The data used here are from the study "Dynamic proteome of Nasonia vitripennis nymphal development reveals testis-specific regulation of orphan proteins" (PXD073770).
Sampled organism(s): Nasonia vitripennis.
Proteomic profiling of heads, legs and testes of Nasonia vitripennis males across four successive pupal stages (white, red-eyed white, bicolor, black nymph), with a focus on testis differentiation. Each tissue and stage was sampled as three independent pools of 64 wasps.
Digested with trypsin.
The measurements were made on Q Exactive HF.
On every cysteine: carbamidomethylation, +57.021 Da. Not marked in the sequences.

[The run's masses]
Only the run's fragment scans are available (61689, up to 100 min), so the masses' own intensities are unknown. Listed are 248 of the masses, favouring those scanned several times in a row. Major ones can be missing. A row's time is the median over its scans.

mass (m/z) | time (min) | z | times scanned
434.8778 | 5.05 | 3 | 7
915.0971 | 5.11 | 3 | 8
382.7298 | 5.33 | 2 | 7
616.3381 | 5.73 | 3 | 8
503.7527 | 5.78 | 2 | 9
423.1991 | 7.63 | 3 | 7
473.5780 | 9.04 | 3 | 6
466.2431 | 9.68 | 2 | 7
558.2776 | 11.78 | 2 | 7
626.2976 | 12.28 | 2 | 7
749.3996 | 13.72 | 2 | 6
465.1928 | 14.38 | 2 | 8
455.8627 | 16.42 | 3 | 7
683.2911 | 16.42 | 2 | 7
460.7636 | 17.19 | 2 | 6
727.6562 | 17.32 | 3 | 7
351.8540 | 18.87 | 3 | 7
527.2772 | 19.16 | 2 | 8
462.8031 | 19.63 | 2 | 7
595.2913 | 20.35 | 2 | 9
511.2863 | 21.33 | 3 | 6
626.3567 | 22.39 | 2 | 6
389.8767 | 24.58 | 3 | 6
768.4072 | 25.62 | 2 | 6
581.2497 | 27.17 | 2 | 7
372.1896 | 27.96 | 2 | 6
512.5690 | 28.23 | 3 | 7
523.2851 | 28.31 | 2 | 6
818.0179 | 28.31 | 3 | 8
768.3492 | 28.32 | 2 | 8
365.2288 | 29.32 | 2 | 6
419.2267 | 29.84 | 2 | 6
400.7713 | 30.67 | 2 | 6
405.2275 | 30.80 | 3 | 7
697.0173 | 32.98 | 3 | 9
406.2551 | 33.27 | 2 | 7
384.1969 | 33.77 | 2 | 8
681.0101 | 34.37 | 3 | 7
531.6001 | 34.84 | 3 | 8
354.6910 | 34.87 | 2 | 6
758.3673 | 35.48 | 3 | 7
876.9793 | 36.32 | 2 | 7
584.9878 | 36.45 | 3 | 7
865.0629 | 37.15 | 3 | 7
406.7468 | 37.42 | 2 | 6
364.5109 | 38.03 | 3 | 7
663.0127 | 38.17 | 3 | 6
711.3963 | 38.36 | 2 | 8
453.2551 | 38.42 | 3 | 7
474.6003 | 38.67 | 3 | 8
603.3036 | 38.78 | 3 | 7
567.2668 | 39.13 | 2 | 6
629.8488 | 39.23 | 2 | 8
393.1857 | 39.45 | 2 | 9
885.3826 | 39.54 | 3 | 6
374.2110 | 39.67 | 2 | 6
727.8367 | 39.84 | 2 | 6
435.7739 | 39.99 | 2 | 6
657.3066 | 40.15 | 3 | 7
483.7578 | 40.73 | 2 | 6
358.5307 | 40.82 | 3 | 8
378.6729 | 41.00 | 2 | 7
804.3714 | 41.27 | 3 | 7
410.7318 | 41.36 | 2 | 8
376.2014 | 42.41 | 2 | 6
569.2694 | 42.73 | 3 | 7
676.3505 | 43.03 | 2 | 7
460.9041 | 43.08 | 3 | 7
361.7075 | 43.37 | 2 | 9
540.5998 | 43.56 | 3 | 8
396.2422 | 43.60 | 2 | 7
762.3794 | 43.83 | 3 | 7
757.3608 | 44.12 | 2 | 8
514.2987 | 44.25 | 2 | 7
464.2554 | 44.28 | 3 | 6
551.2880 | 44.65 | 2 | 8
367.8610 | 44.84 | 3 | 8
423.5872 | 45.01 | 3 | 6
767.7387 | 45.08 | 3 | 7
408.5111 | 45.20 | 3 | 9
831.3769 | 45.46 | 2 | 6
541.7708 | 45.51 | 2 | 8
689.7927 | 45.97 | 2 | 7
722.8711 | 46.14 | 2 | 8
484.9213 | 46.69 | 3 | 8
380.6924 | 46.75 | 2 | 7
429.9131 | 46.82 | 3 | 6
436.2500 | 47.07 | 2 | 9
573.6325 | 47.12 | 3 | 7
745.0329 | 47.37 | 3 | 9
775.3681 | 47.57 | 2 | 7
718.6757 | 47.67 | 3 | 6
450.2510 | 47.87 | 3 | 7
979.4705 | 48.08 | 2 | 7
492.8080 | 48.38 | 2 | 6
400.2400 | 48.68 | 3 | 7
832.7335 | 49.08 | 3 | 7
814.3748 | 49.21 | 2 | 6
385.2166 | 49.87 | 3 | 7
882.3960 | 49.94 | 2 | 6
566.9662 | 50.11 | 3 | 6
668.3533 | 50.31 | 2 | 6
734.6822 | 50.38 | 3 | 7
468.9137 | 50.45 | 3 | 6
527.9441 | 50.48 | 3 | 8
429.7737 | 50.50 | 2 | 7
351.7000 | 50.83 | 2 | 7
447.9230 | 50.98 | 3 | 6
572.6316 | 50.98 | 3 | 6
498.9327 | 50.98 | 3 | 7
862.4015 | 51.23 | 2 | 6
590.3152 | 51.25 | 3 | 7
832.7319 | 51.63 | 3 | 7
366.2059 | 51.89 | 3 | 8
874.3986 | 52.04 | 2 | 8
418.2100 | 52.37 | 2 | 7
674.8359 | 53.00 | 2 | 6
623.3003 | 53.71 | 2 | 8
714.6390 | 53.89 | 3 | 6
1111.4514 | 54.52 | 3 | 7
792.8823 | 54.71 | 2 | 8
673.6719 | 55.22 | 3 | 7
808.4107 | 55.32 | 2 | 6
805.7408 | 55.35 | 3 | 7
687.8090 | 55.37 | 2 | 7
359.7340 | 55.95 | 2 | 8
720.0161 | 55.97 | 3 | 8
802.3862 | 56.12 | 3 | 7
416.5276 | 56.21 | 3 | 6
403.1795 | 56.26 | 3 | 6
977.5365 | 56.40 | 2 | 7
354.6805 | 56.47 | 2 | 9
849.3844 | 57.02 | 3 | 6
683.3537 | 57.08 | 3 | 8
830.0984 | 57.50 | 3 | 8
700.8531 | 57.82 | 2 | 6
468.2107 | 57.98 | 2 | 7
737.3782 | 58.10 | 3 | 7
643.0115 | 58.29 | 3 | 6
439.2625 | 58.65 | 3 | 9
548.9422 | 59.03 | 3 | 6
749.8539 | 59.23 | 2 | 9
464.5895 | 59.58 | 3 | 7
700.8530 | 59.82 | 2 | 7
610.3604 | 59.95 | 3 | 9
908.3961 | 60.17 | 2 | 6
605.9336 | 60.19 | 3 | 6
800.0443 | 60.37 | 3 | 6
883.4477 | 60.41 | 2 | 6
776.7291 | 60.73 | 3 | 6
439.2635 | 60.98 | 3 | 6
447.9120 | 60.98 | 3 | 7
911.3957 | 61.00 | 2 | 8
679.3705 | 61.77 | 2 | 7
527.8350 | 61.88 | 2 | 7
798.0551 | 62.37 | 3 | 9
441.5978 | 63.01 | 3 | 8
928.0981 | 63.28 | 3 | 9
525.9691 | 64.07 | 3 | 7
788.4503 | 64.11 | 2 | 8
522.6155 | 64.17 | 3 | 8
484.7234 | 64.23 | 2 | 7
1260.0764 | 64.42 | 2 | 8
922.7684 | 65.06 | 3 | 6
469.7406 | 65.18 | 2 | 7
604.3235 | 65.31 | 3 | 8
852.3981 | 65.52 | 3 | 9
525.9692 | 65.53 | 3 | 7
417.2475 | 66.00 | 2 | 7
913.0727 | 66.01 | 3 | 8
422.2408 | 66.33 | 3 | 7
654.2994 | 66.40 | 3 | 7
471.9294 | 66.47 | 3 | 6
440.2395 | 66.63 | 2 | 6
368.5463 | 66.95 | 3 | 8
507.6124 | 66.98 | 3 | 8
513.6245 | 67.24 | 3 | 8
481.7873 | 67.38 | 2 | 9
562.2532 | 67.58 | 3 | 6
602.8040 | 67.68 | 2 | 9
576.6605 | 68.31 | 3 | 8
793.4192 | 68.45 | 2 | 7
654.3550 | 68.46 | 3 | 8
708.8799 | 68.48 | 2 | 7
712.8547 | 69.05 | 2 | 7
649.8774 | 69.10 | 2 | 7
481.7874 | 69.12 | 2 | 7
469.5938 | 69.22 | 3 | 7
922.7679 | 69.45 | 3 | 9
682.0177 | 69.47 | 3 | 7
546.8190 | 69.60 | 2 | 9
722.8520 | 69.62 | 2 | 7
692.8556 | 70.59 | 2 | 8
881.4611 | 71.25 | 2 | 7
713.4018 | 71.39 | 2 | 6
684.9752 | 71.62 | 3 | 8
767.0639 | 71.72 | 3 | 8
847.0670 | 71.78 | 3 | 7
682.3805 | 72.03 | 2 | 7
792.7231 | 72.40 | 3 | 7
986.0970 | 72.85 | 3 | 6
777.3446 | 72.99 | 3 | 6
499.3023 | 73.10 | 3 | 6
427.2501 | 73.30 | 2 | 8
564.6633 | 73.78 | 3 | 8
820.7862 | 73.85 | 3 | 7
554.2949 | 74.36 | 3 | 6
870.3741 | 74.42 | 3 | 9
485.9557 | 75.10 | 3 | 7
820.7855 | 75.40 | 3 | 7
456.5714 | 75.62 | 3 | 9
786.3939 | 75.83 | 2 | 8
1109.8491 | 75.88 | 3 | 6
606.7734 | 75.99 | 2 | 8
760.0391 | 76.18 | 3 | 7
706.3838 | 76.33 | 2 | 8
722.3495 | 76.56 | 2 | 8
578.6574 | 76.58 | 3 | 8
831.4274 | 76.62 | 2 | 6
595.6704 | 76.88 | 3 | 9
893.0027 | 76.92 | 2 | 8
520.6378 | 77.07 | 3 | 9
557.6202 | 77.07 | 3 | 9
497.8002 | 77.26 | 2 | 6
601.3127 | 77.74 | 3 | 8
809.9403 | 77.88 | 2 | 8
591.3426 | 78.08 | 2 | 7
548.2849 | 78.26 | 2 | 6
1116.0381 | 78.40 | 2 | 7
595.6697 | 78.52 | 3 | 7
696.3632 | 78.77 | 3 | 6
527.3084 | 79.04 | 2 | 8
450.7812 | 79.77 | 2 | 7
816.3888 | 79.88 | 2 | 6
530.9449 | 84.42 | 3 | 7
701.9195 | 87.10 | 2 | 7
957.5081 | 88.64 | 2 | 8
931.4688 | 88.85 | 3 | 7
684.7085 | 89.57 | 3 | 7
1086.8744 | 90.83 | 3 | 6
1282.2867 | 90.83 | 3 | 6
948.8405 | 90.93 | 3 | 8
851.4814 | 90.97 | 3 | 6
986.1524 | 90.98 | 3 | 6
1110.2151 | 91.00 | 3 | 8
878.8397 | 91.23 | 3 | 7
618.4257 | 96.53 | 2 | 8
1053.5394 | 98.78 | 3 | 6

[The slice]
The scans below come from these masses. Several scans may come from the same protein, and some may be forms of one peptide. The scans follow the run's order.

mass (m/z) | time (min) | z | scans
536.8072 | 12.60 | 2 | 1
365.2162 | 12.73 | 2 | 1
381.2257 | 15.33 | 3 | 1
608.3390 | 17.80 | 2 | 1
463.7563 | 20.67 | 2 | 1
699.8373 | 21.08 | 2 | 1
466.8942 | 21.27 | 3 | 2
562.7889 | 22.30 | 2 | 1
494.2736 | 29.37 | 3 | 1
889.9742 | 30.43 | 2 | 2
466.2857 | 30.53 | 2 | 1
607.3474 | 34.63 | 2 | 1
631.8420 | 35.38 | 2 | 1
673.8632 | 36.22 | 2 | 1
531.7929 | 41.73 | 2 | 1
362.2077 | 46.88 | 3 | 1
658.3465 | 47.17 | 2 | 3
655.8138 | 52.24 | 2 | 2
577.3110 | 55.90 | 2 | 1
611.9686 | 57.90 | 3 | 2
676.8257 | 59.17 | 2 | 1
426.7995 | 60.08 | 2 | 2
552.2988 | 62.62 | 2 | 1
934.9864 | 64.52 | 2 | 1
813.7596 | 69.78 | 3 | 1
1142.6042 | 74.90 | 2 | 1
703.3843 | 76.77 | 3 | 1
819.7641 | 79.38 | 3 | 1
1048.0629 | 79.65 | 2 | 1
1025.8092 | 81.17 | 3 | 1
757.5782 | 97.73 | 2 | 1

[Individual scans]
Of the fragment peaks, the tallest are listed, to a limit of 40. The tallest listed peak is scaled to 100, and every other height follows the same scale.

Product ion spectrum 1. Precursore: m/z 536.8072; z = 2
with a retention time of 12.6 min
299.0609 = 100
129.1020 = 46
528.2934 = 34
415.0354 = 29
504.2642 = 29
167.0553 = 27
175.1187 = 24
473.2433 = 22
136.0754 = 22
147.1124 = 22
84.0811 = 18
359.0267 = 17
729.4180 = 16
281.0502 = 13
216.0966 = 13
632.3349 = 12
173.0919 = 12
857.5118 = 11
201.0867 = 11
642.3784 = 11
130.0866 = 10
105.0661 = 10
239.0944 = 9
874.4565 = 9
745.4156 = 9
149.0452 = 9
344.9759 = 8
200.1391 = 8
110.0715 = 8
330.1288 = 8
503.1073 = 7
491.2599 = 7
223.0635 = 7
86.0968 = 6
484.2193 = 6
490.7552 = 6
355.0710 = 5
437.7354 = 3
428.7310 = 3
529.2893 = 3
Annotation: 147.11: y1 +K; 642.38: y6; 729.42: y7 +S; 857.51: y8 +K; 216.10: b2 +SQ; 129.10: y1-H2O; 130.09: y1-NH3; 528.29: precursor-NH3²⁺; 84.08: imm(K-NH3)
Peptide matches:
#1 SQKSPAEVVK (prob. 90%)

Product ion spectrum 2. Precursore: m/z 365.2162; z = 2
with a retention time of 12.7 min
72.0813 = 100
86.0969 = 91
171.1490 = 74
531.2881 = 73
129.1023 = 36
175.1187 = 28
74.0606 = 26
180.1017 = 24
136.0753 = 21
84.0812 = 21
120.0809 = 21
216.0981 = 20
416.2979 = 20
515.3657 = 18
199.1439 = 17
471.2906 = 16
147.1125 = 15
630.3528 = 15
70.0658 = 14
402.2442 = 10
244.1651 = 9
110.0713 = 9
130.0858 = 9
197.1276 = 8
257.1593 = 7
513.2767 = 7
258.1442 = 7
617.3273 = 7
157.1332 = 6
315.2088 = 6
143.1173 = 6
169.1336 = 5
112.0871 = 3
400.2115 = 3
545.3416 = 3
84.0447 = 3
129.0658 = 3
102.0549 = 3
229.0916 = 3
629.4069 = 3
Annotation: no assignments
Peptide matches: not identified

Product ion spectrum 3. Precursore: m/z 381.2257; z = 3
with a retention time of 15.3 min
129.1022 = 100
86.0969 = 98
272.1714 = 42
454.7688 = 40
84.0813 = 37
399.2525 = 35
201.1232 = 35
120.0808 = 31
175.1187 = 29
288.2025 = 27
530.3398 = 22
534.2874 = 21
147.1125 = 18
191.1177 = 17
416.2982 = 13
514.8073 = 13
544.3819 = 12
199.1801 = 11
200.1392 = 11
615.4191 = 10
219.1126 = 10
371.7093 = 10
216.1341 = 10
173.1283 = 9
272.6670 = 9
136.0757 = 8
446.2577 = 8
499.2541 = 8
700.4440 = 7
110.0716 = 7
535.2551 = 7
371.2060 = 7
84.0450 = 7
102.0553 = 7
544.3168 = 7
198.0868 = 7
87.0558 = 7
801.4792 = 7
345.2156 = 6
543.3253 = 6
Annotation: 175.12: y1 +R; 288.20: y2 +L; 416.30: y3 +K; 530.34: y4 +N; 700.44: y6 +GL; 399.25: y7²⁺ +P; 216.13: b2 +SK; 499.25: b5 +EPG; 200.14: y3-NH3²⁺; 454.77: y8-H2O²⁺; 84.05: imm(E-H2O); 84.08: imm(K-NH3); 86.10: imm(L/I); 87.06: imm(N); 102.06: imm(E)
Peptide matches:
#1 SKEPGLNKLR (prob. 90%)

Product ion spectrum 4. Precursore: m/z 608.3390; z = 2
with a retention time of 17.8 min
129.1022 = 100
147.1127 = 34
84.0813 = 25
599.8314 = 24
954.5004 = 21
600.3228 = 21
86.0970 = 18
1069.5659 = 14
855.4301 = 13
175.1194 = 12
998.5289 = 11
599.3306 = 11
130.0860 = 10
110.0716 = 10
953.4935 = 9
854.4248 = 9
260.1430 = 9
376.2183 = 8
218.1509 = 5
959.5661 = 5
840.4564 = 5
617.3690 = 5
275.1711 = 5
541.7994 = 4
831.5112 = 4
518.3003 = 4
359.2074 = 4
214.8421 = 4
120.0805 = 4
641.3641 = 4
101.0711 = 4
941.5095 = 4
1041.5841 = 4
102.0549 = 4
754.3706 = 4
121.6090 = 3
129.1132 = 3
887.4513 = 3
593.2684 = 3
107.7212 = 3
Annotation: 147.11: y1 +K; 218.15: y2 +A; 275.17: y3 +G; 376.22: y4 +T; 641.36: b5; 840.46: b7 +AQ; 941.51: b8 +T; 998.53: b9 +G; 1069.57: b10 +A; 129.10: y1-H2O; 130.09: y1-NH3; 599.33: precursor-H2O²⁺; 599.83: precursor-NH3²⁺; 84.08: imm(K-NH3); 86.10: imm(L/I); 101.07: imm(Q); 102.05: imm(E); 129.11: imm(R)
Peptide matches:
#1 IRELEAQTGAK (prob. 99%)

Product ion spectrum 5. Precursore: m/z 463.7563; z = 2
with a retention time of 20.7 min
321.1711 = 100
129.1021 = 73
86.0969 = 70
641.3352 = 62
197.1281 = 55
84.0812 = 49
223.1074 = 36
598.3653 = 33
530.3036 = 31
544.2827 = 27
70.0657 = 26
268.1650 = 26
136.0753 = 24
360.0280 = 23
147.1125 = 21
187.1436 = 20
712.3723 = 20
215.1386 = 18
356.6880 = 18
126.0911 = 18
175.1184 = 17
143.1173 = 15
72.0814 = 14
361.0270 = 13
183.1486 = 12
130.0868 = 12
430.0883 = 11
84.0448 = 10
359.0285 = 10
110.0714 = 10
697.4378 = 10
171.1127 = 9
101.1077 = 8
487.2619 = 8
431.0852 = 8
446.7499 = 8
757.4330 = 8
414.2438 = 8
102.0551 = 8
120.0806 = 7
Annotation: 175.12: y1 +R; 487.26: y5; 544.28: y6 +G; 641.34: y7 +P; 321.17: y7²⁺; 712.37: y8 +A; 356.69: y8²⁺; 215.14: b2 +IT; 197.13: b2-H2O; 268.17: b3-H2O; 187.14: a2; 70.07: imm(P); 86.10: imm(L/I)
Peptide matches:
#1 ITAPGGPSAR (prob. 99%)

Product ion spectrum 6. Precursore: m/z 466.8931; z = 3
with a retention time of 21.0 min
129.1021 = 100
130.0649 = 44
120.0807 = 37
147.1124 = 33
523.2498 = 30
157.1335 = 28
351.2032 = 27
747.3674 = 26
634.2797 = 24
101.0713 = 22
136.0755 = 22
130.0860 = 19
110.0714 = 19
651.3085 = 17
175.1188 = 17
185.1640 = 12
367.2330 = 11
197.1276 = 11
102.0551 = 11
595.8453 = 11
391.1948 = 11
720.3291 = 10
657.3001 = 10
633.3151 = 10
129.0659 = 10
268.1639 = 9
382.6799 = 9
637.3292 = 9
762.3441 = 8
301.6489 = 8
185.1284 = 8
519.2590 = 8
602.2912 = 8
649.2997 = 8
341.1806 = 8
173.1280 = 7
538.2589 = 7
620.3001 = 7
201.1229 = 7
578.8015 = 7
Annotation: 147.11: y1 +K; 351.20: y3 +GF; 523.25: y5 +GD; 651.31: y6 +Q; 391.19: b3 +KFD; 519.26: b4 +Q; 620.30: b5 +T; 129.10: y1-H2O; 130.09: y1-NH3; 634.28: y6-NH3; 762.34: y7-NH3; 602.29: b5-H2O; 301.65: b5-H2O²⁺; 101.07: imm(Q); 120.08: imm(F)
Peptide matches:
#1 KFDQTQQGDGFK (prob. 99%)

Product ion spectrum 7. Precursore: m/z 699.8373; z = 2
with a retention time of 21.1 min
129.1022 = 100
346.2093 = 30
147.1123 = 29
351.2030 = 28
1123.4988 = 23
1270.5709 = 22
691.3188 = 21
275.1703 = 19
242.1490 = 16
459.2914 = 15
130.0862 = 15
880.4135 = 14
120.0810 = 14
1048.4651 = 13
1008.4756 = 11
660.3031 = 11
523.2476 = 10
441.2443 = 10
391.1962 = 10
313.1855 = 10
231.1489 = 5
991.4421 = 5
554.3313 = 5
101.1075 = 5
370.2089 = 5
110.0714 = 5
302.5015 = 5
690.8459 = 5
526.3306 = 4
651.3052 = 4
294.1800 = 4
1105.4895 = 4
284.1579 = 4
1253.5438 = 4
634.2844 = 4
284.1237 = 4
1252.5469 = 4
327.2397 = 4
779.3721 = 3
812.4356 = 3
Same neutral mass as scan 6, at another charge and at about the same time. Shared peaks include scan 6's b3, y1, y3, y5 and y6.
Annotation: 147.11: y1 +K; 294.18: y2 +F; 351.20: y3 +G; 523.25: y5 +GD; 651.31: y6 +Q; 779.37: y7 +Q; 880.41: y8 +T; 1008.48: y9 +Q; 1123.50: y10 +D; 1270.57: y11 +F; 391.20: b3 +KFD; 1048.47: b9; 1105.49: b10 +G; 1252.55: b11 +F; 129.10: y1-H2O; 130.09: y1-NH3; 634.28: y6-NH3; 991.44: y9-NH3; 1253.54: y11-NH3; 101.11: a1; 691.32: precursor-NH3²⁺; 120.08: imm(F)
Peptide matches:
#1 KFDQTQQGDGFK (prob. 99%)

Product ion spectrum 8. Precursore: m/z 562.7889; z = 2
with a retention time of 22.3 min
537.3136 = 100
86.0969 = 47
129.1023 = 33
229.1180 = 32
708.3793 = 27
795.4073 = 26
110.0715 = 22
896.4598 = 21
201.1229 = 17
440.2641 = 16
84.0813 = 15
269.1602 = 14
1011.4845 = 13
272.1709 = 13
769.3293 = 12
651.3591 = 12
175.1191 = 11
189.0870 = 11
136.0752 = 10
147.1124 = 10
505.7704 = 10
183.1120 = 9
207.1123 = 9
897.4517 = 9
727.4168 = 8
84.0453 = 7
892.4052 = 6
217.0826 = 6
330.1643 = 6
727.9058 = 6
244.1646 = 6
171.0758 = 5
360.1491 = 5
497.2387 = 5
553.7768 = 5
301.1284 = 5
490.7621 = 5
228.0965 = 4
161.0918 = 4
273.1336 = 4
Annotation: 175.12: y1 +R; 272.17: y2 +P; 440.26: y4 +PA; 537.31: y5 +P; 269.16: y5²⁺; 651.36: y6 +N; 708.38: y7 +G; 795.41: y8 +S; 896.46: y9 +T; 1011.48: y10 +D; 229.12: b2 +LD; 330.16: b3 +T; 497.24: y10-H2O²⁺; 201.12: a2; 553.78: precursor-H2O²⁺; 161.09: internal TS-CO; 171.08: internal TS-H2O; 189.09: internal TS; 217.08: internal DT; 360.15: internal TSGN; 86.10: imm(L/I)
Peptide matches:
#1 LDTSGNPPAPR (prob. 99%)

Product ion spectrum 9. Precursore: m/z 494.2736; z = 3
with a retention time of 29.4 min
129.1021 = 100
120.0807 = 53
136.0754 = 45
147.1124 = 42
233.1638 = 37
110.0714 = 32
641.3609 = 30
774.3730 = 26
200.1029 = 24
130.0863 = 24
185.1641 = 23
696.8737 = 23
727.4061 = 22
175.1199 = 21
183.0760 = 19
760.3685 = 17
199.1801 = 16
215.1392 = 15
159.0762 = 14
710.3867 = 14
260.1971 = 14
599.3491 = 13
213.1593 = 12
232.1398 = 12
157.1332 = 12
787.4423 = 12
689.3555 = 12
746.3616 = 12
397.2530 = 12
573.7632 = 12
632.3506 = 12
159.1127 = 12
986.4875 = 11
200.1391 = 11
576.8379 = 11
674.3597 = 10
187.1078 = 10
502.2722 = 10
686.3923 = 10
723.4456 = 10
Annotation: 147.11: y1 +K; 260.20: y2 +I; 397.25: y3 +H; 723.45: y6 +NLV; 576.84: y10²⁺; 641.36: y11²⁺ +E; 200.10: b2 +AQ; 129.10: y1-H2O; 130.09: y1-NH3; 632.35: y11-H2O²⁺; 696.87: y12-NH3²⁺; 183.08: b2-NH3; 110.07: imm(H)
Peptide matches:
#1 AQEDVSKNLVHIK (prob. 99%)

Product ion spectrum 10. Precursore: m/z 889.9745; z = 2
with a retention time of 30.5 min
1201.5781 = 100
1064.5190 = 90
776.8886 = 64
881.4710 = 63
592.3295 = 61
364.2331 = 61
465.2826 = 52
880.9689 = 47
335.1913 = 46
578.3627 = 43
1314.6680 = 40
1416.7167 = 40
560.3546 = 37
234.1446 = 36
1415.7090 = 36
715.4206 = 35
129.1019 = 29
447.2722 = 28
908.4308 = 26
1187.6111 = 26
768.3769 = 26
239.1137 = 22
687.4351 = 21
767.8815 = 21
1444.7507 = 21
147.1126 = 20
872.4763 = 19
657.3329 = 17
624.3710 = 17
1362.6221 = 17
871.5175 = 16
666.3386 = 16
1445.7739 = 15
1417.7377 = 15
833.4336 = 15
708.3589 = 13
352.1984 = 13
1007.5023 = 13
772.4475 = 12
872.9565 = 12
Annotation: 147.11: y1 +K; 234.14: y2 +S; 335.19: y3 +T; 592.33: y6 +SGL; 908.43: y9 +NSD; 1007.50: y10 +V; 1064.52: y11 +G; 1201.58: y12 +H; 1314.67: y13 +L; 1415.71: y14 +T; 708.36: y14²⁺; 776.89: y15²⁺ +H; 833.43: y16²⁺ +L; 364.23: b3 +LLH; 465.28: b4 +T; 578.36: b5 +L; 715.42: b6 +H; 772.45: b7 +G; 871.52: b8 +V; 1187.61: b11 +NSD; 666.34: b13²⁺ +SG; 1444.75: b14 +L; 129.10: y1-H2O; 767.88: y15-H2O²⁺; 768.38: y15-NH3²⁺; 447.27: b4-H2O; 560.35: b5-H2O; 657.33: b13-H2O²⁺; 880.97: precursor-H2O²⁺; 239.11: internal HT; 352.20: internal LHT; 881.47: precursor-H2O²⁺+i; 1416.72: y14+i
Peptide matches:
#1 LLHTLHGVNSDSGLTSK (prob. 99%)

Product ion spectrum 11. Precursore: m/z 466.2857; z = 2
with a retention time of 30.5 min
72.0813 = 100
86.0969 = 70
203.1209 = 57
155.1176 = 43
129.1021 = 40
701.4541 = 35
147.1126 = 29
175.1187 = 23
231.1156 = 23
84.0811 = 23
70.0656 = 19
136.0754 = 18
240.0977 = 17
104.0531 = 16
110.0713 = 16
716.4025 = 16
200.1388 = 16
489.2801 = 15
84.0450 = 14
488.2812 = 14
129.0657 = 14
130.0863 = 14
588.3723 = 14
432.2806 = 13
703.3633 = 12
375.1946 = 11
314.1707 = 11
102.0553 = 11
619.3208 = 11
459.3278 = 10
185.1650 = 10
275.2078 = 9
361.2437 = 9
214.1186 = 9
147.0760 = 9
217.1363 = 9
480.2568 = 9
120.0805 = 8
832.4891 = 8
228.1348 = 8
Annotation: 147.11: y1 +K; 275.21: y2 +K; 459.33: y4 +AL; 588.37: y5 +E; 701.45: y6 +L; 832.49: y7 +M; 231.12: b2 +VM; 129.10: y1-H2O; 130.09: y1-NH3; 203.12: a2; 314.17: internal LEA; 72.08: imm(V); 84.05: imm(E-H2O); 84.08: imm(K-NH3); 86.10: imm(L/I); 102.06: imm(E); 104.05: imm(M)
Peptide matches:
#1 VMLEALKK (prob. 99%)

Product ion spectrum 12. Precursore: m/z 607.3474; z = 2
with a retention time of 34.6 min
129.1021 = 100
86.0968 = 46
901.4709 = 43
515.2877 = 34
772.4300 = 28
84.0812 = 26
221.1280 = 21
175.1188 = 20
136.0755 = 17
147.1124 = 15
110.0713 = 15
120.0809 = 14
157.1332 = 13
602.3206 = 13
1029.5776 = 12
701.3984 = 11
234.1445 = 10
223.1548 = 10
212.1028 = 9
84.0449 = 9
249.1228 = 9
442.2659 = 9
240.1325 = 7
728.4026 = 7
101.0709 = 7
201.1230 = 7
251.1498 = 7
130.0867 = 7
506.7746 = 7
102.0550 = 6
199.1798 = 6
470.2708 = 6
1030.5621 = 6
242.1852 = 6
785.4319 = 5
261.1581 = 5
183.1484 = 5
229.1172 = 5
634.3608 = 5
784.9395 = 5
Annotation: 175.12: y1 +R; 602.32: y5; 701.40: y6 +V; 772.43: y7 +A; 901.47: y8 +E; 1029.58: y9 +K; 515.29: y9²⁺; 442.27: b4; 470.27: y4-H2O; 506.77: y9-NH3²⁺; 157.13: a2; 242.19: internal LK; 84.04: imm(E-H2O); 84.08: imm(K-NH3); 86.10: imm(L/I); 102.06: imm(E)
Peptide matches:
#1 ALKEAVNALER (prob. 99%)

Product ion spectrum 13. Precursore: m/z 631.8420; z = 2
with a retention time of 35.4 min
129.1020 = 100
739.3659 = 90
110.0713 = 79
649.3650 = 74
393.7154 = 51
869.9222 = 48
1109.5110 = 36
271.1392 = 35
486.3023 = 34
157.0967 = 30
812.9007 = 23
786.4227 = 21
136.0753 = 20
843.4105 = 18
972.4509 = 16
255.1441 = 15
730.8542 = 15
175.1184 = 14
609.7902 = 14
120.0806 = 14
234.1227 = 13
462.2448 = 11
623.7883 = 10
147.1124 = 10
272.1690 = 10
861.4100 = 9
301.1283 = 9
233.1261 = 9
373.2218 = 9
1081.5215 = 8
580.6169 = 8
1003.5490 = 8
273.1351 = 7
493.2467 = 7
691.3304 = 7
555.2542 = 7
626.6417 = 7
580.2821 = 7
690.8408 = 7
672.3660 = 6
Annotation: 147.11: y1 +K; 129.10: y1-H2O; 120.08: imm(F)
Peptide matches:
#1 KLQNEIDQFK (prob. 60%)

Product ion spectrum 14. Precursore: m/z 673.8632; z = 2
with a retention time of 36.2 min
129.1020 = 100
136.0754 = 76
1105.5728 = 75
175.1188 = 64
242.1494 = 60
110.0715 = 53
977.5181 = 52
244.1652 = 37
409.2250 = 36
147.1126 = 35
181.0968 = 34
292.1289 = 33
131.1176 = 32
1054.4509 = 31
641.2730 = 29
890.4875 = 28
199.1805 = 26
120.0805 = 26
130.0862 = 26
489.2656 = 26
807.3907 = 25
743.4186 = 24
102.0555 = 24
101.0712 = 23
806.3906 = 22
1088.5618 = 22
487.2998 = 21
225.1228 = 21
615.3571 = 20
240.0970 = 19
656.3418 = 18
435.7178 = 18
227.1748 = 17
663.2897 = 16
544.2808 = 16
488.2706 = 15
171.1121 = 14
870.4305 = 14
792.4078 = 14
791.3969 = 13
Annotation: 175.12: y1 +R; 487.30: y4 +AQI; 615.36: y5 +Q; 743.42: y6 +Q; 890.49: y7 +F; 977.52: y8 +S; 489.27: y8²⁺; 1105.57: y9 +Q; 242.15: b2 +LQ; 1088.56: y9-NH3; 544.28: y9-H2O²⁺; 225.12: b2-NH3; 101.07: imm(Q); 120.08: imm(F)
Peptide matches:
#1 LQQSFQQAQIR (prob. 99%)

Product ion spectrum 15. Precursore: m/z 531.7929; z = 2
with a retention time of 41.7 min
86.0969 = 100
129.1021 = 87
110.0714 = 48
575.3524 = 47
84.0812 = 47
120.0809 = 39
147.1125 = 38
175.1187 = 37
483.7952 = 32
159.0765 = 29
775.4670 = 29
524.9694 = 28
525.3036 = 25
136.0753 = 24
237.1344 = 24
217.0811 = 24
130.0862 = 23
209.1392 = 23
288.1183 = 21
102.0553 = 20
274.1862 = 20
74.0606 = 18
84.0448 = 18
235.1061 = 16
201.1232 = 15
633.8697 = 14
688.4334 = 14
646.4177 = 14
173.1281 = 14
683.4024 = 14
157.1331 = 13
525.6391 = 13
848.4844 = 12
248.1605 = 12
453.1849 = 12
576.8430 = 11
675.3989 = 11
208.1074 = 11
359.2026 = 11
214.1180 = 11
Annotation: 175.12: y1 +R; 575.35: y5; 688.43: y6 +I; 775.47: y7 +S; 159.08: b2 +TG; 288.12: b3 +E; 74.06: a1; 84.04: imm(E-H2O); 86.10: imm(L/I); 102.06: imm(E)
Peptide matches:
#1 TGESISLVTR (prob. 99%)

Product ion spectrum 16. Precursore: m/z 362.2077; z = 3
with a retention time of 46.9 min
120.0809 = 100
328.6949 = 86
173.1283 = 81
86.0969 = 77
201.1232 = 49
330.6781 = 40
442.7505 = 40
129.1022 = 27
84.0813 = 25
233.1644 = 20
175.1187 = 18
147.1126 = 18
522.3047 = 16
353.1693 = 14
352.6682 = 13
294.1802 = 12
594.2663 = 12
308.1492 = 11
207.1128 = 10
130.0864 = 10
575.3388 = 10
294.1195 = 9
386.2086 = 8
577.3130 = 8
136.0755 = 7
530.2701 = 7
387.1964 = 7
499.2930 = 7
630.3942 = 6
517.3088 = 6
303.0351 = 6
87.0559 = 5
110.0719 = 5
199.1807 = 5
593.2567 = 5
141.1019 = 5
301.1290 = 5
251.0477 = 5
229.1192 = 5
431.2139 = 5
Annotation: 175.12: y1 +R; 387.20: y3 +PD; 328.69: y5²⁺ +IR; 386.21: y6²⁺ +D; 442.75: y7²⁺ +L; 499.29: y8²⁺ +L; 201.12: b2 +SL; 173.13: a2; 229.12: internal LD; 86.10: imm(L/I)
Peptide matches:
#1 SLLDIRPDR (prob. 99%)

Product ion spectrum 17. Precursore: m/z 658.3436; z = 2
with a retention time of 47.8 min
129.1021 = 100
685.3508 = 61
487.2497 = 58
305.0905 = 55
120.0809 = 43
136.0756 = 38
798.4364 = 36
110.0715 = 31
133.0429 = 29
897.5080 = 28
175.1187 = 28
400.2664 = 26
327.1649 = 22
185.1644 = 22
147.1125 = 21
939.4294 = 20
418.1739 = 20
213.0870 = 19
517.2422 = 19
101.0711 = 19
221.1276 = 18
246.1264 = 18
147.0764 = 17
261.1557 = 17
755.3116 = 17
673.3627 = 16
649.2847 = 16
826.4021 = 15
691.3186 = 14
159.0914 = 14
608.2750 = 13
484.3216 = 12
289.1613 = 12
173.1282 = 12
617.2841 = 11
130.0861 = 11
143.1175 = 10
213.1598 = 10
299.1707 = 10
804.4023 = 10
Annotation: 147.11: y1 +K; 261.16: y2 +N; 487.25: y4 +PE; 685.35: y6 +PT; 798.44: y7 +L; 897.51: y8 +V; 305.09: b3 +SGC; 418.17: b4 +I; 517.24: b5 +V; 129.10: y1-H2O; 130.09: y1-NH3; 133.04: imm(C(cam))
Peptide matches:
#1 SGCIVLPTPENK isolated at M+1 (prob. 99%)

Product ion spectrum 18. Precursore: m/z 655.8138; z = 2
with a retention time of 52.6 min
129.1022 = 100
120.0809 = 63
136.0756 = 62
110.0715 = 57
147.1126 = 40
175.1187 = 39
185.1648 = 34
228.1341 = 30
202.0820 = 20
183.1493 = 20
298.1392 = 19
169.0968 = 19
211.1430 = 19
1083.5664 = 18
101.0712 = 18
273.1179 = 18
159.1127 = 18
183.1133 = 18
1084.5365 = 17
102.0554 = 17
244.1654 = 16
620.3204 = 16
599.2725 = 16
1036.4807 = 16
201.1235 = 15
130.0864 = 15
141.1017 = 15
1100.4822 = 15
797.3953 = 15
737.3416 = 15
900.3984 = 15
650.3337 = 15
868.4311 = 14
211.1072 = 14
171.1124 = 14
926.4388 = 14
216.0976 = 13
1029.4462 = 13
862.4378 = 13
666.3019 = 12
Annotation: 175.12: y1 +R; 666.30: y5; 737.34: y6 +A; 900.40: y7 +Y; 1029.45: y8 +E; 1100.48: y9 +A; 599.27: y10²⁺ +P; 211.14: b2 +LP; 1036.48: y9-CH4SO; 183.15: a2; 298.14: internal PAE; 102.06: imm(E); 136.08: imm(Y)
Peptide matches:
#1 LPAEYATWM(+15.99)GR (prob. 99%)
Looks chimeric with: SGGAIEFGSAM(+15.99)LR, 2+, precursor 656.32. Ions: 202.08: b3; 273.12: b4; 797.40: y7; 926.44: y8

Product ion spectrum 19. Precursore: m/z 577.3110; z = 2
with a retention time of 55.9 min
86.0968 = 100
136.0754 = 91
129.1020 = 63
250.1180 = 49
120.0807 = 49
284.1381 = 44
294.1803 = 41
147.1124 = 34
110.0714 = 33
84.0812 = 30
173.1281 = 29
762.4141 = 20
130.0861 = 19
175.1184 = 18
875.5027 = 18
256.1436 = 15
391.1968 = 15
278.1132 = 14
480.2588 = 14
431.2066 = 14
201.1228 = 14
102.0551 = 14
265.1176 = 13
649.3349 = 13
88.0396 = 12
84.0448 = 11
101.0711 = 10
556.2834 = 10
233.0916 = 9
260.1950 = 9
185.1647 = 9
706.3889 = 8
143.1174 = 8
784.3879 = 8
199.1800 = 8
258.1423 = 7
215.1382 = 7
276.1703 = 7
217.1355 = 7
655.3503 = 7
Annotation: 147.11: y1 +K; 649.33: y5; 762.41: y6 +L; 875.50: y7 +L; 278.11: b2 +NY; 391.20: b3 +L; 129.10: y1-H2O; 130.09: y1-NH3; 258.14: y2-NH3; 250.12: a2; 215.14: internal TL; 84.04: imm(Q-NH3); 84.08: imm(K-NH3); 86.10: imm(L/I); 101.07: imm(Q); 136.08: imm(Y)
Peptide matches:
#1 NYLLCTLQK isolated at M+1 (prob. 99%)

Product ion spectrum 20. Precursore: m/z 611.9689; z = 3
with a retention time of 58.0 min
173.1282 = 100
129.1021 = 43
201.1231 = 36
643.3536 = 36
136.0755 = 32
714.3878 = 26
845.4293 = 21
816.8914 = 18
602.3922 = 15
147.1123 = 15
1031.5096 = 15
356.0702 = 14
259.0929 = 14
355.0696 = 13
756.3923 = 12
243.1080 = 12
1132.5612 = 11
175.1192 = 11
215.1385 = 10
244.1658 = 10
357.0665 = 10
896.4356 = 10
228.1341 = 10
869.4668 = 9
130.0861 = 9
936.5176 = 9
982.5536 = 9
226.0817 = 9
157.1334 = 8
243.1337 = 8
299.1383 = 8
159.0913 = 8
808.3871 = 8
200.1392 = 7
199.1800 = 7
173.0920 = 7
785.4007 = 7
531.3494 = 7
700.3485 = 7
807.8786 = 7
Annotation: 147.11: y1 +K; 643.35: y5; 714.39: y6 +A; 845.43: y7 +M; 1031.51: y8 +W; 1132.56: y9 +T; 816.89: y13²⁺; 201.12: b2 +TV; 129.10: y1-H2O; 130.09: y1-NH3; 807.88: y13-H2O²⁺; 173.13: a2; 215.14: internal EI-CO; 243.13: internal EI; 259.09: internal EE; 159.09: imm(W); 808.39: y13-H2O²⁺+i
Peptide matches:
#1 TVEEIETWMAPNREK isolated at M+1 (prob. 99%)

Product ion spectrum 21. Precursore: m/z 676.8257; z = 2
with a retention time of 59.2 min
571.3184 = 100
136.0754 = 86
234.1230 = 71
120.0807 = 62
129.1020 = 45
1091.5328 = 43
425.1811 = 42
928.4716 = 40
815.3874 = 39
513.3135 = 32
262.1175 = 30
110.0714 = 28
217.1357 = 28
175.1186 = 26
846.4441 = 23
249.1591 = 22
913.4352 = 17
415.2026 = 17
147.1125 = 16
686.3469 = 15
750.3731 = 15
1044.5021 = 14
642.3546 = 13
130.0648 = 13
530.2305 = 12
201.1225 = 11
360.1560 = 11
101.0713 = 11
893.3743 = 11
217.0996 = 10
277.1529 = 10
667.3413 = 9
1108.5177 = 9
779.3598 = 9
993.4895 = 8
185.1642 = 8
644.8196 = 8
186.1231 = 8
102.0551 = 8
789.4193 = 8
Annotation: 175.12: y1 +R; 571.32: y5; 686.35: y6 +D; 815.39: y7 +E; 928.47: y8 +I; 1091.53: y9 +Y; 262.12: b2 +NF; 425.18: b3 +Y; 234.12: a2; 249.16: internal YI-CO; 277.15: internal YI; 102.06: imm(E); 120.08: imm(F); 136.08: imm(Y)
Peptide matches:
#1 NFYIEDPEVAR (prob. 99%)

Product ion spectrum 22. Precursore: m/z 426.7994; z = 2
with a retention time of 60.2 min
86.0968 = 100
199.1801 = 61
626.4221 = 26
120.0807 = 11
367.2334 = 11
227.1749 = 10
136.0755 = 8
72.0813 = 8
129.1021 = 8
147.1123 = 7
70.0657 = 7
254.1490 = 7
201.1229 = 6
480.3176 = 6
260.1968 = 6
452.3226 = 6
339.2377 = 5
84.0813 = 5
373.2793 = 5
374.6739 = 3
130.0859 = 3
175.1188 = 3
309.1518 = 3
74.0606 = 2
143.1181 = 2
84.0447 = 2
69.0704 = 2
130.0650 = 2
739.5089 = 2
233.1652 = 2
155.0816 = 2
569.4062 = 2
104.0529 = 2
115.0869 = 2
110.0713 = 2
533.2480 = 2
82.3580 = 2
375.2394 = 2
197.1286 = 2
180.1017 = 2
Annotation: 147.11: y1 +K; 260.20: y2 +I; 373.28: y3 +L; 569.41: y5 +PV; 626.42: y6 +G; 739.51: y7 +I; 227.17: b2 +LI; 480.32: b5 +GPV; 129.10: y1-H2O; 130.09: y1-NH3; 199.18: a2; 452.32: a5; 155.08: internal GP; 197.13: internal PV; 254.15: internal GPV; 367.23: internal IGPV; 70.07: imm(P); 72.08: imm(V); 84.08: imm(K-NH3); 86.10: imm(L/I)
Peptide matches:
#1 LIGPVLIK (prob. 99%)

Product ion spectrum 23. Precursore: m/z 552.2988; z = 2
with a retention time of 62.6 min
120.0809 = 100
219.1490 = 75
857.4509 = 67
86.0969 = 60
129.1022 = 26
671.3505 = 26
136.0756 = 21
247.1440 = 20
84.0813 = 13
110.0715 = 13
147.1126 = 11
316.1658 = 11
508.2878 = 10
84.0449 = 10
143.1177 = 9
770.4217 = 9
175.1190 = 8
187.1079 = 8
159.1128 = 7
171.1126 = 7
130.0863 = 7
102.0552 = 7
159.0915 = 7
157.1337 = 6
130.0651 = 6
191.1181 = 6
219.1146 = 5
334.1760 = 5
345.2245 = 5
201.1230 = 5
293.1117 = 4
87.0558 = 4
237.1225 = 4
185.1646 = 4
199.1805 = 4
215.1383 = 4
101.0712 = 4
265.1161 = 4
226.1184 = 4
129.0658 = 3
Annotation: 175.12: y1 +R; 345.22: y3 +IG; 508.29: y4 +Y; 671.35: y5 +Y; 770.42: y6 +V; 857.45: y7 +S; 247.14: b2 +FV; 334.18: b3 +S; 316.17: b3-H2O; 219.15: a2; 143.12: internal IG-CO; 159.11: internal VS-CO; 171.11: internal IG; 187.11: internal VS; 86.10: imm(L/I); 120.08: imm(F); 136.08: imm(Y)
Peptide matches:
#1 FVSVYYIGR (prob. 99%)

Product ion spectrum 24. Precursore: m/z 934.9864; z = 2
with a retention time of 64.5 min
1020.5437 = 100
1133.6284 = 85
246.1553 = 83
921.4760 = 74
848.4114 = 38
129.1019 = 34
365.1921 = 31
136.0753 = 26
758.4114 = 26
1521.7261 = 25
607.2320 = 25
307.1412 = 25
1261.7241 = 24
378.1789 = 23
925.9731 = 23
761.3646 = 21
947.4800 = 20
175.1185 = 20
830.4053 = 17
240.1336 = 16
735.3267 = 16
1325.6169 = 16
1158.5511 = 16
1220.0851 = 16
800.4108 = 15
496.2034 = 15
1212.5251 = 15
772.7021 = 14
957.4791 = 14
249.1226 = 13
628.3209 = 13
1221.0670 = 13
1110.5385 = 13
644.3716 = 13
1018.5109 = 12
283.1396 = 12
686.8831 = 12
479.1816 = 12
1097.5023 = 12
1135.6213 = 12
Annotation: 175.12: y1 +R; 246.16: y2 +A; 644.37: y6; 758.41: y7 +N; 921.48: y8 +Y; 1020.54: y9 +V; 1133.63: y10 +I; 1261.72: y11 +K; 249.12: b2 +FT; 607.23: b5 +DDQ; 735.33: b6 +K; 848.41: b7 +I; 947.48: b8 +V; 1110.54: b9 +Y; 686.88: y12-NH3²⁺; 830.41: b7-H2O; 925.97: precursor-NH3²⁺; 136.08: imm(Y)
Peptide matches:
#1 FTDDQKIVYNAVLDAR isolated at M+1 (prob. 99%)

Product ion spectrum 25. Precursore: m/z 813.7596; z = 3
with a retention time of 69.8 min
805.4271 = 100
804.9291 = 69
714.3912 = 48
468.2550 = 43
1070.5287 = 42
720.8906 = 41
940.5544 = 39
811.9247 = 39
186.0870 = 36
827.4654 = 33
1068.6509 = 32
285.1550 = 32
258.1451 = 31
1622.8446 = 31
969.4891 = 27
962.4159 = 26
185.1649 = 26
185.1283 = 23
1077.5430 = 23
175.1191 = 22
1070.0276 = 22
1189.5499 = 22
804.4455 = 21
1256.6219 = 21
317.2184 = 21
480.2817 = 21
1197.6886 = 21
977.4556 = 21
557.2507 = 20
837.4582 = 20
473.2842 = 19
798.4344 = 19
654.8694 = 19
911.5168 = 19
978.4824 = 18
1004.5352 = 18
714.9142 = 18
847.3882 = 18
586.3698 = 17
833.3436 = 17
Annotation: 175.12: y1 +R; 473.28: y4 +LAN; 586.37: y5 +L; 969.49: y8 +DMH; 1070.53: y9 +T; 1256.62: y10 +W; 1622.84: y14; 811.92: y14²⁺; 1077.54: y19²⁺; 186.09: b2 +NA; 285.16: b3 +V
Peptide matches:
#1 NAVM(+15.99)NAAKPGVLWTDMHLLANR isolated at M+1 (prob. 85%)

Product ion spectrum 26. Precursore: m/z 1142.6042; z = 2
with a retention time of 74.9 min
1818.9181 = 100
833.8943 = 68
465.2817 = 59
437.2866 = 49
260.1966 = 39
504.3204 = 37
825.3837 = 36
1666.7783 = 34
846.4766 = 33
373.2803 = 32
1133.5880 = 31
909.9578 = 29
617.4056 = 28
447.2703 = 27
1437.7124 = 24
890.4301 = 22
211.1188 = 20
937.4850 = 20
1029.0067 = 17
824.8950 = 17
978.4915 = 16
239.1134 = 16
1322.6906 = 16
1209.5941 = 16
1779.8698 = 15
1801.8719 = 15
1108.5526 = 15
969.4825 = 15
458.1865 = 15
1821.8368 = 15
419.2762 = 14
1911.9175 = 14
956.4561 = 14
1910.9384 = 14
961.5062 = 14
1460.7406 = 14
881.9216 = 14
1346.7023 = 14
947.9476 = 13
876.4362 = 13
Annotation: no assignments
Peptide matches: not identified
A peptide near this m/z would explain some peaks: IITHPNFNGNTLDNDIMLIK, 2+, precursor 1142.09. Ions: 260.20: y2; 373.28: y3; 465.28: b4; 504.32: y4; 617.41: y5; 846.48: y7; 937.49: b8; 961.51: y8; 1108.55: b10; 1209.59: b11; 1322.69: b12; 1346.70: y12; 1437.71: b13; 1460.74: y13; 1666.78: b15; 1779.87: b16

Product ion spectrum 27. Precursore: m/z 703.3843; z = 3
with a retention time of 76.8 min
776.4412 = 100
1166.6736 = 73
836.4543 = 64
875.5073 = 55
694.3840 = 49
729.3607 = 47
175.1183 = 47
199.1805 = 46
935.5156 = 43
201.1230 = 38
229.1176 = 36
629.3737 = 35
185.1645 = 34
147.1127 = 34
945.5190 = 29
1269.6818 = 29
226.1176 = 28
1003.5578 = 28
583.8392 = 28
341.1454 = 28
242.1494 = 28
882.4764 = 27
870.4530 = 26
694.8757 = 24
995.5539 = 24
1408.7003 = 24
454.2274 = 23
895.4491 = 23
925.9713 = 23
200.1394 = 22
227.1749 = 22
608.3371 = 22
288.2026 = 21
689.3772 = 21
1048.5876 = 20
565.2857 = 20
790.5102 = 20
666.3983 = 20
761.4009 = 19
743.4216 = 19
Annotation: 175.12: y1 +R; 288.20: y2 +L; 629.37: y5 +NNI; 776.44: y6 +F; 875.51: y7 +V; 1003.56: y8 +Q; 229.12: b2 +ID; 201.12: a2
Peptide matches:
#1 IDFEGKKDVAQVFNNILR isolated at M+2 (prob. 90%)

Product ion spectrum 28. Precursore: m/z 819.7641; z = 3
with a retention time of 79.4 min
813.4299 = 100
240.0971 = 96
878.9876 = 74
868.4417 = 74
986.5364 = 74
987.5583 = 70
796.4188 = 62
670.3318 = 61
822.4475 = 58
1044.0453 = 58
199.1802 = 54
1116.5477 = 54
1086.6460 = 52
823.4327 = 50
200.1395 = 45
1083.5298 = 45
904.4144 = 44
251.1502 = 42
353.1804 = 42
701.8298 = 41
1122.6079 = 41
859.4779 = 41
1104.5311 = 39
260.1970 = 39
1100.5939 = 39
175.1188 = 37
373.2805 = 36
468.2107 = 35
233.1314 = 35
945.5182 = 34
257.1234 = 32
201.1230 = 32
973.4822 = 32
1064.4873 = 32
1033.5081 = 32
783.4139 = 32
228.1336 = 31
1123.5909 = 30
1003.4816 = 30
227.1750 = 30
Annotation: 260.20: y2 +LK; 373.28: y3 +L; 859.48: y7; 1086.65: y9 +VK; 822.45: y14²⁺; 878.99: y15²⁺ +L; 986.54: y17²⁺ +SQ; 1044.05: y18²⁺ +D; 1100.59: y19²⁺ +L; 257.12: b2 +QQ; 240.10: b2-NH3; 353.18: b3-NH3; 468.21: b4-NH3; 1033.51: b18-H2O²⁺; 813.43: precursor-H2O³⁺; 199.18: internal LL-CO; 200.14: internal LN-CO; 201.12: internal TV; 227.18: internal LL; 228.13: internal LN
Peptide matches:
#1 QQLDSQLNENTVVKEELDLLK isolated at M+1 (prob. 65%)
#2 Q(+0.98)QLDSQLNENTVVKEELDLLK (prob. 35%)
Deamidation and a 13C precursor both add about 1 Da.

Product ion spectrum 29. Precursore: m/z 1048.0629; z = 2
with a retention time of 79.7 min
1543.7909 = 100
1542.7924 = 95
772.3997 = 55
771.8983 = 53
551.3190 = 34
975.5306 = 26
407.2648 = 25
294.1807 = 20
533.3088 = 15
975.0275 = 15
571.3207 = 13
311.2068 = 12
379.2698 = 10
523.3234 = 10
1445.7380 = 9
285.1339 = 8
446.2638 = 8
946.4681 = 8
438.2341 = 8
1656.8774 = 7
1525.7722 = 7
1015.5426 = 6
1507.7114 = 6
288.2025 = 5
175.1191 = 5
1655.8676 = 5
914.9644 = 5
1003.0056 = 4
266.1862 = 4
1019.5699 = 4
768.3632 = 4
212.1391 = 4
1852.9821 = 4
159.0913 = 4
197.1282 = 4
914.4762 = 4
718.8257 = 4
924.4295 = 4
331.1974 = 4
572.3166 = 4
Annotation: 175.12: y1 +R; 288.20: y2 +L; 1445.74: y12; 1542.79: y13 +P; 771.90: y13²⁺; 1655.87: y14 +I; 975.03: y17²⁺ +PPV; 438.23: b5; 551.32: b6 +I; 1525.77: y13-NH3; 533.31: b6-H2O; 523.32: a6; 197.13: internal PV; 294.18: internal PPV; 407.26: internal PPVI; 772.40: y13²⁺+i; 975.53: y17²⁺+i; 1543.79: y13+i; 1656.88: y14+i
Peptide matches:
#1 GSPPVIPPNSQLNFEVELR isolated at M+2 (prob. 90%)

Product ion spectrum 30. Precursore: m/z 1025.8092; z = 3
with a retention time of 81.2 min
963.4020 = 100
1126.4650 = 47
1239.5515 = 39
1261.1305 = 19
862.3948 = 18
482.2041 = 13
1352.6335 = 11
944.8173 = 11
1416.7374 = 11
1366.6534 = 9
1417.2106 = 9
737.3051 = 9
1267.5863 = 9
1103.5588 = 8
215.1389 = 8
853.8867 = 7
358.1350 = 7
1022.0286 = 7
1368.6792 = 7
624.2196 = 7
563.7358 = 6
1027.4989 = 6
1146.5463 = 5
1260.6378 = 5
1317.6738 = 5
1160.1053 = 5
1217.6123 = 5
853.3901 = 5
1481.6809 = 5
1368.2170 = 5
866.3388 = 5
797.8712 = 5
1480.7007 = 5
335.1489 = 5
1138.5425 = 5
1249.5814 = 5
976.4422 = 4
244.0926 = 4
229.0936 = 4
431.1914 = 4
Annotation: 335.15: y2 +CR; 624.22: y4 +CE; 737.31: y5 +I; 963.40: y7 +PE; 482.20: y7²⁺; 1126.47: y8 +Y; 563.74: y8²⁺; 1239.55: y9 +L; 1352.63: y10 +I; 1481.68: y11 +E; 1249.58: y20²⁺; 1138.54: b10; 1267.59: b11 +E; 1366.65: b12 +V; 1480.70: b13 +N; 797.87: b14²⁺ +N; 862.39: b15²⁺ +E; 431.19: b4-H2O; 853.39: b15-H2O²⁺; 853.89: b15-NH3²⁺; 229.09: internal NN; 244.09: internal NE; 358.14: internal NNE
Peptide matches:
#1 EATFEGIDKFEVNNEILYPEICECR (prob. 99%)

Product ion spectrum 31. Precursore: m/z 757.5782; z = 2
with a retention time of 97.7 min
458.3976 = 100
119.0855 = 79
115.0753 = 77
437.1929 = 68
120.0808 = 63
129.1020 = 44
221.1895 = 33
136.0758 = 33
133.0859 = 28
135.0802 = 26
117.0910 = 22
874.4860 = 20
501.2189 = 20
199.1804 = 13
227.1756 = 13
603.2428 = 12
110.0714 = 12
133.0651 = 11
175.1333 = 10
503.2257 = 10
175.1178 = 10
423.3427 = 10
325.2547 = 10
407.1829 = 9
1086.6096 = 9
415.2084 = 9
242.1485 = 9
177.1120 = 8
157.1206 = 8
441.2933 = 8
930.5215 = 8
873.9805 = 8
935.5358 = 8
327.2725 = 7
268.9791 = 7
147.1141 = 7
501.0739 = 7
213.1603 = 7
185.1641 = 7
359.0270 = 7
Annotation: no assignments
Peptide matches: no reliable match

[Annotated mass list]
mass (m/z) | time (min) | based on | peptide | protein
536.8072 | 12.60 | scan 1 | SQKSPAEVVK | Protein Mo25 (A0A7M7HEY4)
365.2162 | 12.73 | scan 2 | no label | -
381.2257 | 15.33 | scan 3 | SKEPGLNKLR | Xaa-Pro dipeptidase (A0A7M7QEH8)
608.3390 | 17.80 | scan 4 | IRELEAQTGAK | RNA helicase (A0A7M7H7Y5)
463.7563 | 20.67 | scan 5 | ITAPGGPSAR | Kelch domain-containing protein 4 (A0A7M7G1R3)
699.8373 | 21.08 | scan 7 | KFDQTQQGDGFK | FK506-binding protein (A0A7M7G7T9)
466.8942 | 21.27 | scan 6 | KFDQTQQGDGFK | FK506-binding protein (A0A7M7G7T9)
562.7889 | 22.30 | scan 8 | LDTSGNPPAPR | Kelch domain-containing protein 4 (A0A7M7G1R3)
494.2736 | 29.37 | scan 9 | AQEDVSKNLVHIK | Protein Mo25 (A0A7M7HEY4)
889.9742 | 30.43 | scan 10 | LLHTLHGVNSDSGLTSK | Xaa-Pro dipeptidase (A0A7M7QEH8)
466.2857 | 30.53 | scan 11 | VMLEALKK | Xaa-Pro dipeptidase (A0A7M7QEH8)
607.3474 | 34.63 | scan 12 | ALKEAVNALER | Protein Mo25 (A0A7M7HEY4)
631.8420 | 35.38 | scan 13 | KLQNEIDQFK (uncertain) | Probable prefoldin subunit 6 (K7JB93), if the peptide is right
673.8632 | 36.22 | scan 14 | LQQSFQQAQIR | Probable prefoldin subunit 6 (K7JB93)
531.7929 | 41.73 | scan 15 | TGESISLVTR | RNA helicase (A0A7M7H7Y5)
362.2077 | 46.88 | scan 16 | SLLDIRPDR | RNA helicase (A0A7M7H7Y5)
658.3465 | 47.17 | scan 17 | SGCIVLPTPENK isolated at M+1 | Kelch domain-containing protein 4 (A0A7M7G1R3)
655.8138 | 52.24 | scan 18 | LPAEYATWM(+15.99)GR | Xaa-Pro dipeptidase (A0A7M7QEH8)
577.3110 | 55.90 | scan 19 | NYLLCTLQK isolated at M+1 | FK506-binding protein (A0A7M7G7T9)
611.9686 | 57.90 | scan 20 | TVEEIETWMAPNREK isolated at M+1 | Xaa-Pro dipeptidase (A0A7M7QEH8)
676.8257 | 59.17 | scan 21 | NFYIEDPEVAR | RNA helicase (A0A7M7H7Y5)
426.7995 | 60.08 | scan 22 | LIGPVLIK | Probable prefoldin subunit 6 (K7JB93)
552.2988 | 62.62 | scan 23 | FVSVYYIGR | FK506-binding protein (A0A7M7G7T9)
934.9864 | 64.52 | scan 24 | FTDDQKIVYNAVLDAR isolated at M+1 | Xaa-Pro dipeptidase (A0A7M7QEH8)
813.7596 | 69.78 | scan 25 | NAVM(+15.99)NAAKPGVLWTDMHLLANR isolated at M+1 | Xaa-Pro dipeptidase (A0A7M7QEH8)
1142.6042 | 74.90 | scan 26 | no label | -
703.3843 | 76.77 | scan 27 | IDFEGKKDVAQVFNNILR isolated at M+2 | Protein Mo25 (A0A7M7HEY4)
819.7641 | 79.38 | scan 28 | QQLDSQLNENTVVKEELDLLK isolated at M+1 (uncertain) | Probable prefoldin subunit 6 (K7JB93)
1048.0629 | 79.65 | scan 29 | GSPPVIPPNSQLNFEVELR isolated at M+2 | FK506-binding protein (A0A7M7G7T9)
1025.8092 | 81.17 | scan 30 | EATFEGIDKFEVNNEILYPEICECR | Xaa-Pro dipeptidase (A0A7M7QEH8)
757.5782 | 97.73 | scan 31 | no label | -

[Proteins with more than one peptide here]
- Scans 1, 9, 12 and 27: 4 peptides of Protein Mo25 (100122951, A0A7M7HEY4). These scans cover residues 36-56, 64-76 and 116-133 of its 365 residues.
- Scans 3, 10, 11, 18, 20, 24, 25 and 30: 8 peptides of Xaa-Pro dipeptidase (A0A7M7QEH8). These scans cover residues 163-173, 206-247, 361-406, 453-462 and 535-549 of its 559 residues.
- Scans 4, 15, 16 and 21: 4 peptides of RNA helicase (A0A7M7H7Y5). These scans cover residues 102-112, 205-215, 428-436 and 599-608 of its 698 residues.
- Scans 5, 8 and 17: 3 peptides of Kelch domain-containing protein 4 (100115776, A0A7M7G1R3). These scans cover residues 172-181 and 225-247 of its 537 residues.
- Scans 6, 7, 19, 23 and 29: 4 peptides of FK506-binding protein (100116880, A0A7M7G7T9). These scans cover residues 48-56, 308-316, 322-333 and 372-390 of its 393 residues.
- Scans 14, 22 and 28: 3 peptides of Probable prefoldin subunit 6 (100118518, K7JB93). These scans cover residues 31-51, 59-66 and 111-121 of its 126 residues. Scan 13 may belong here too.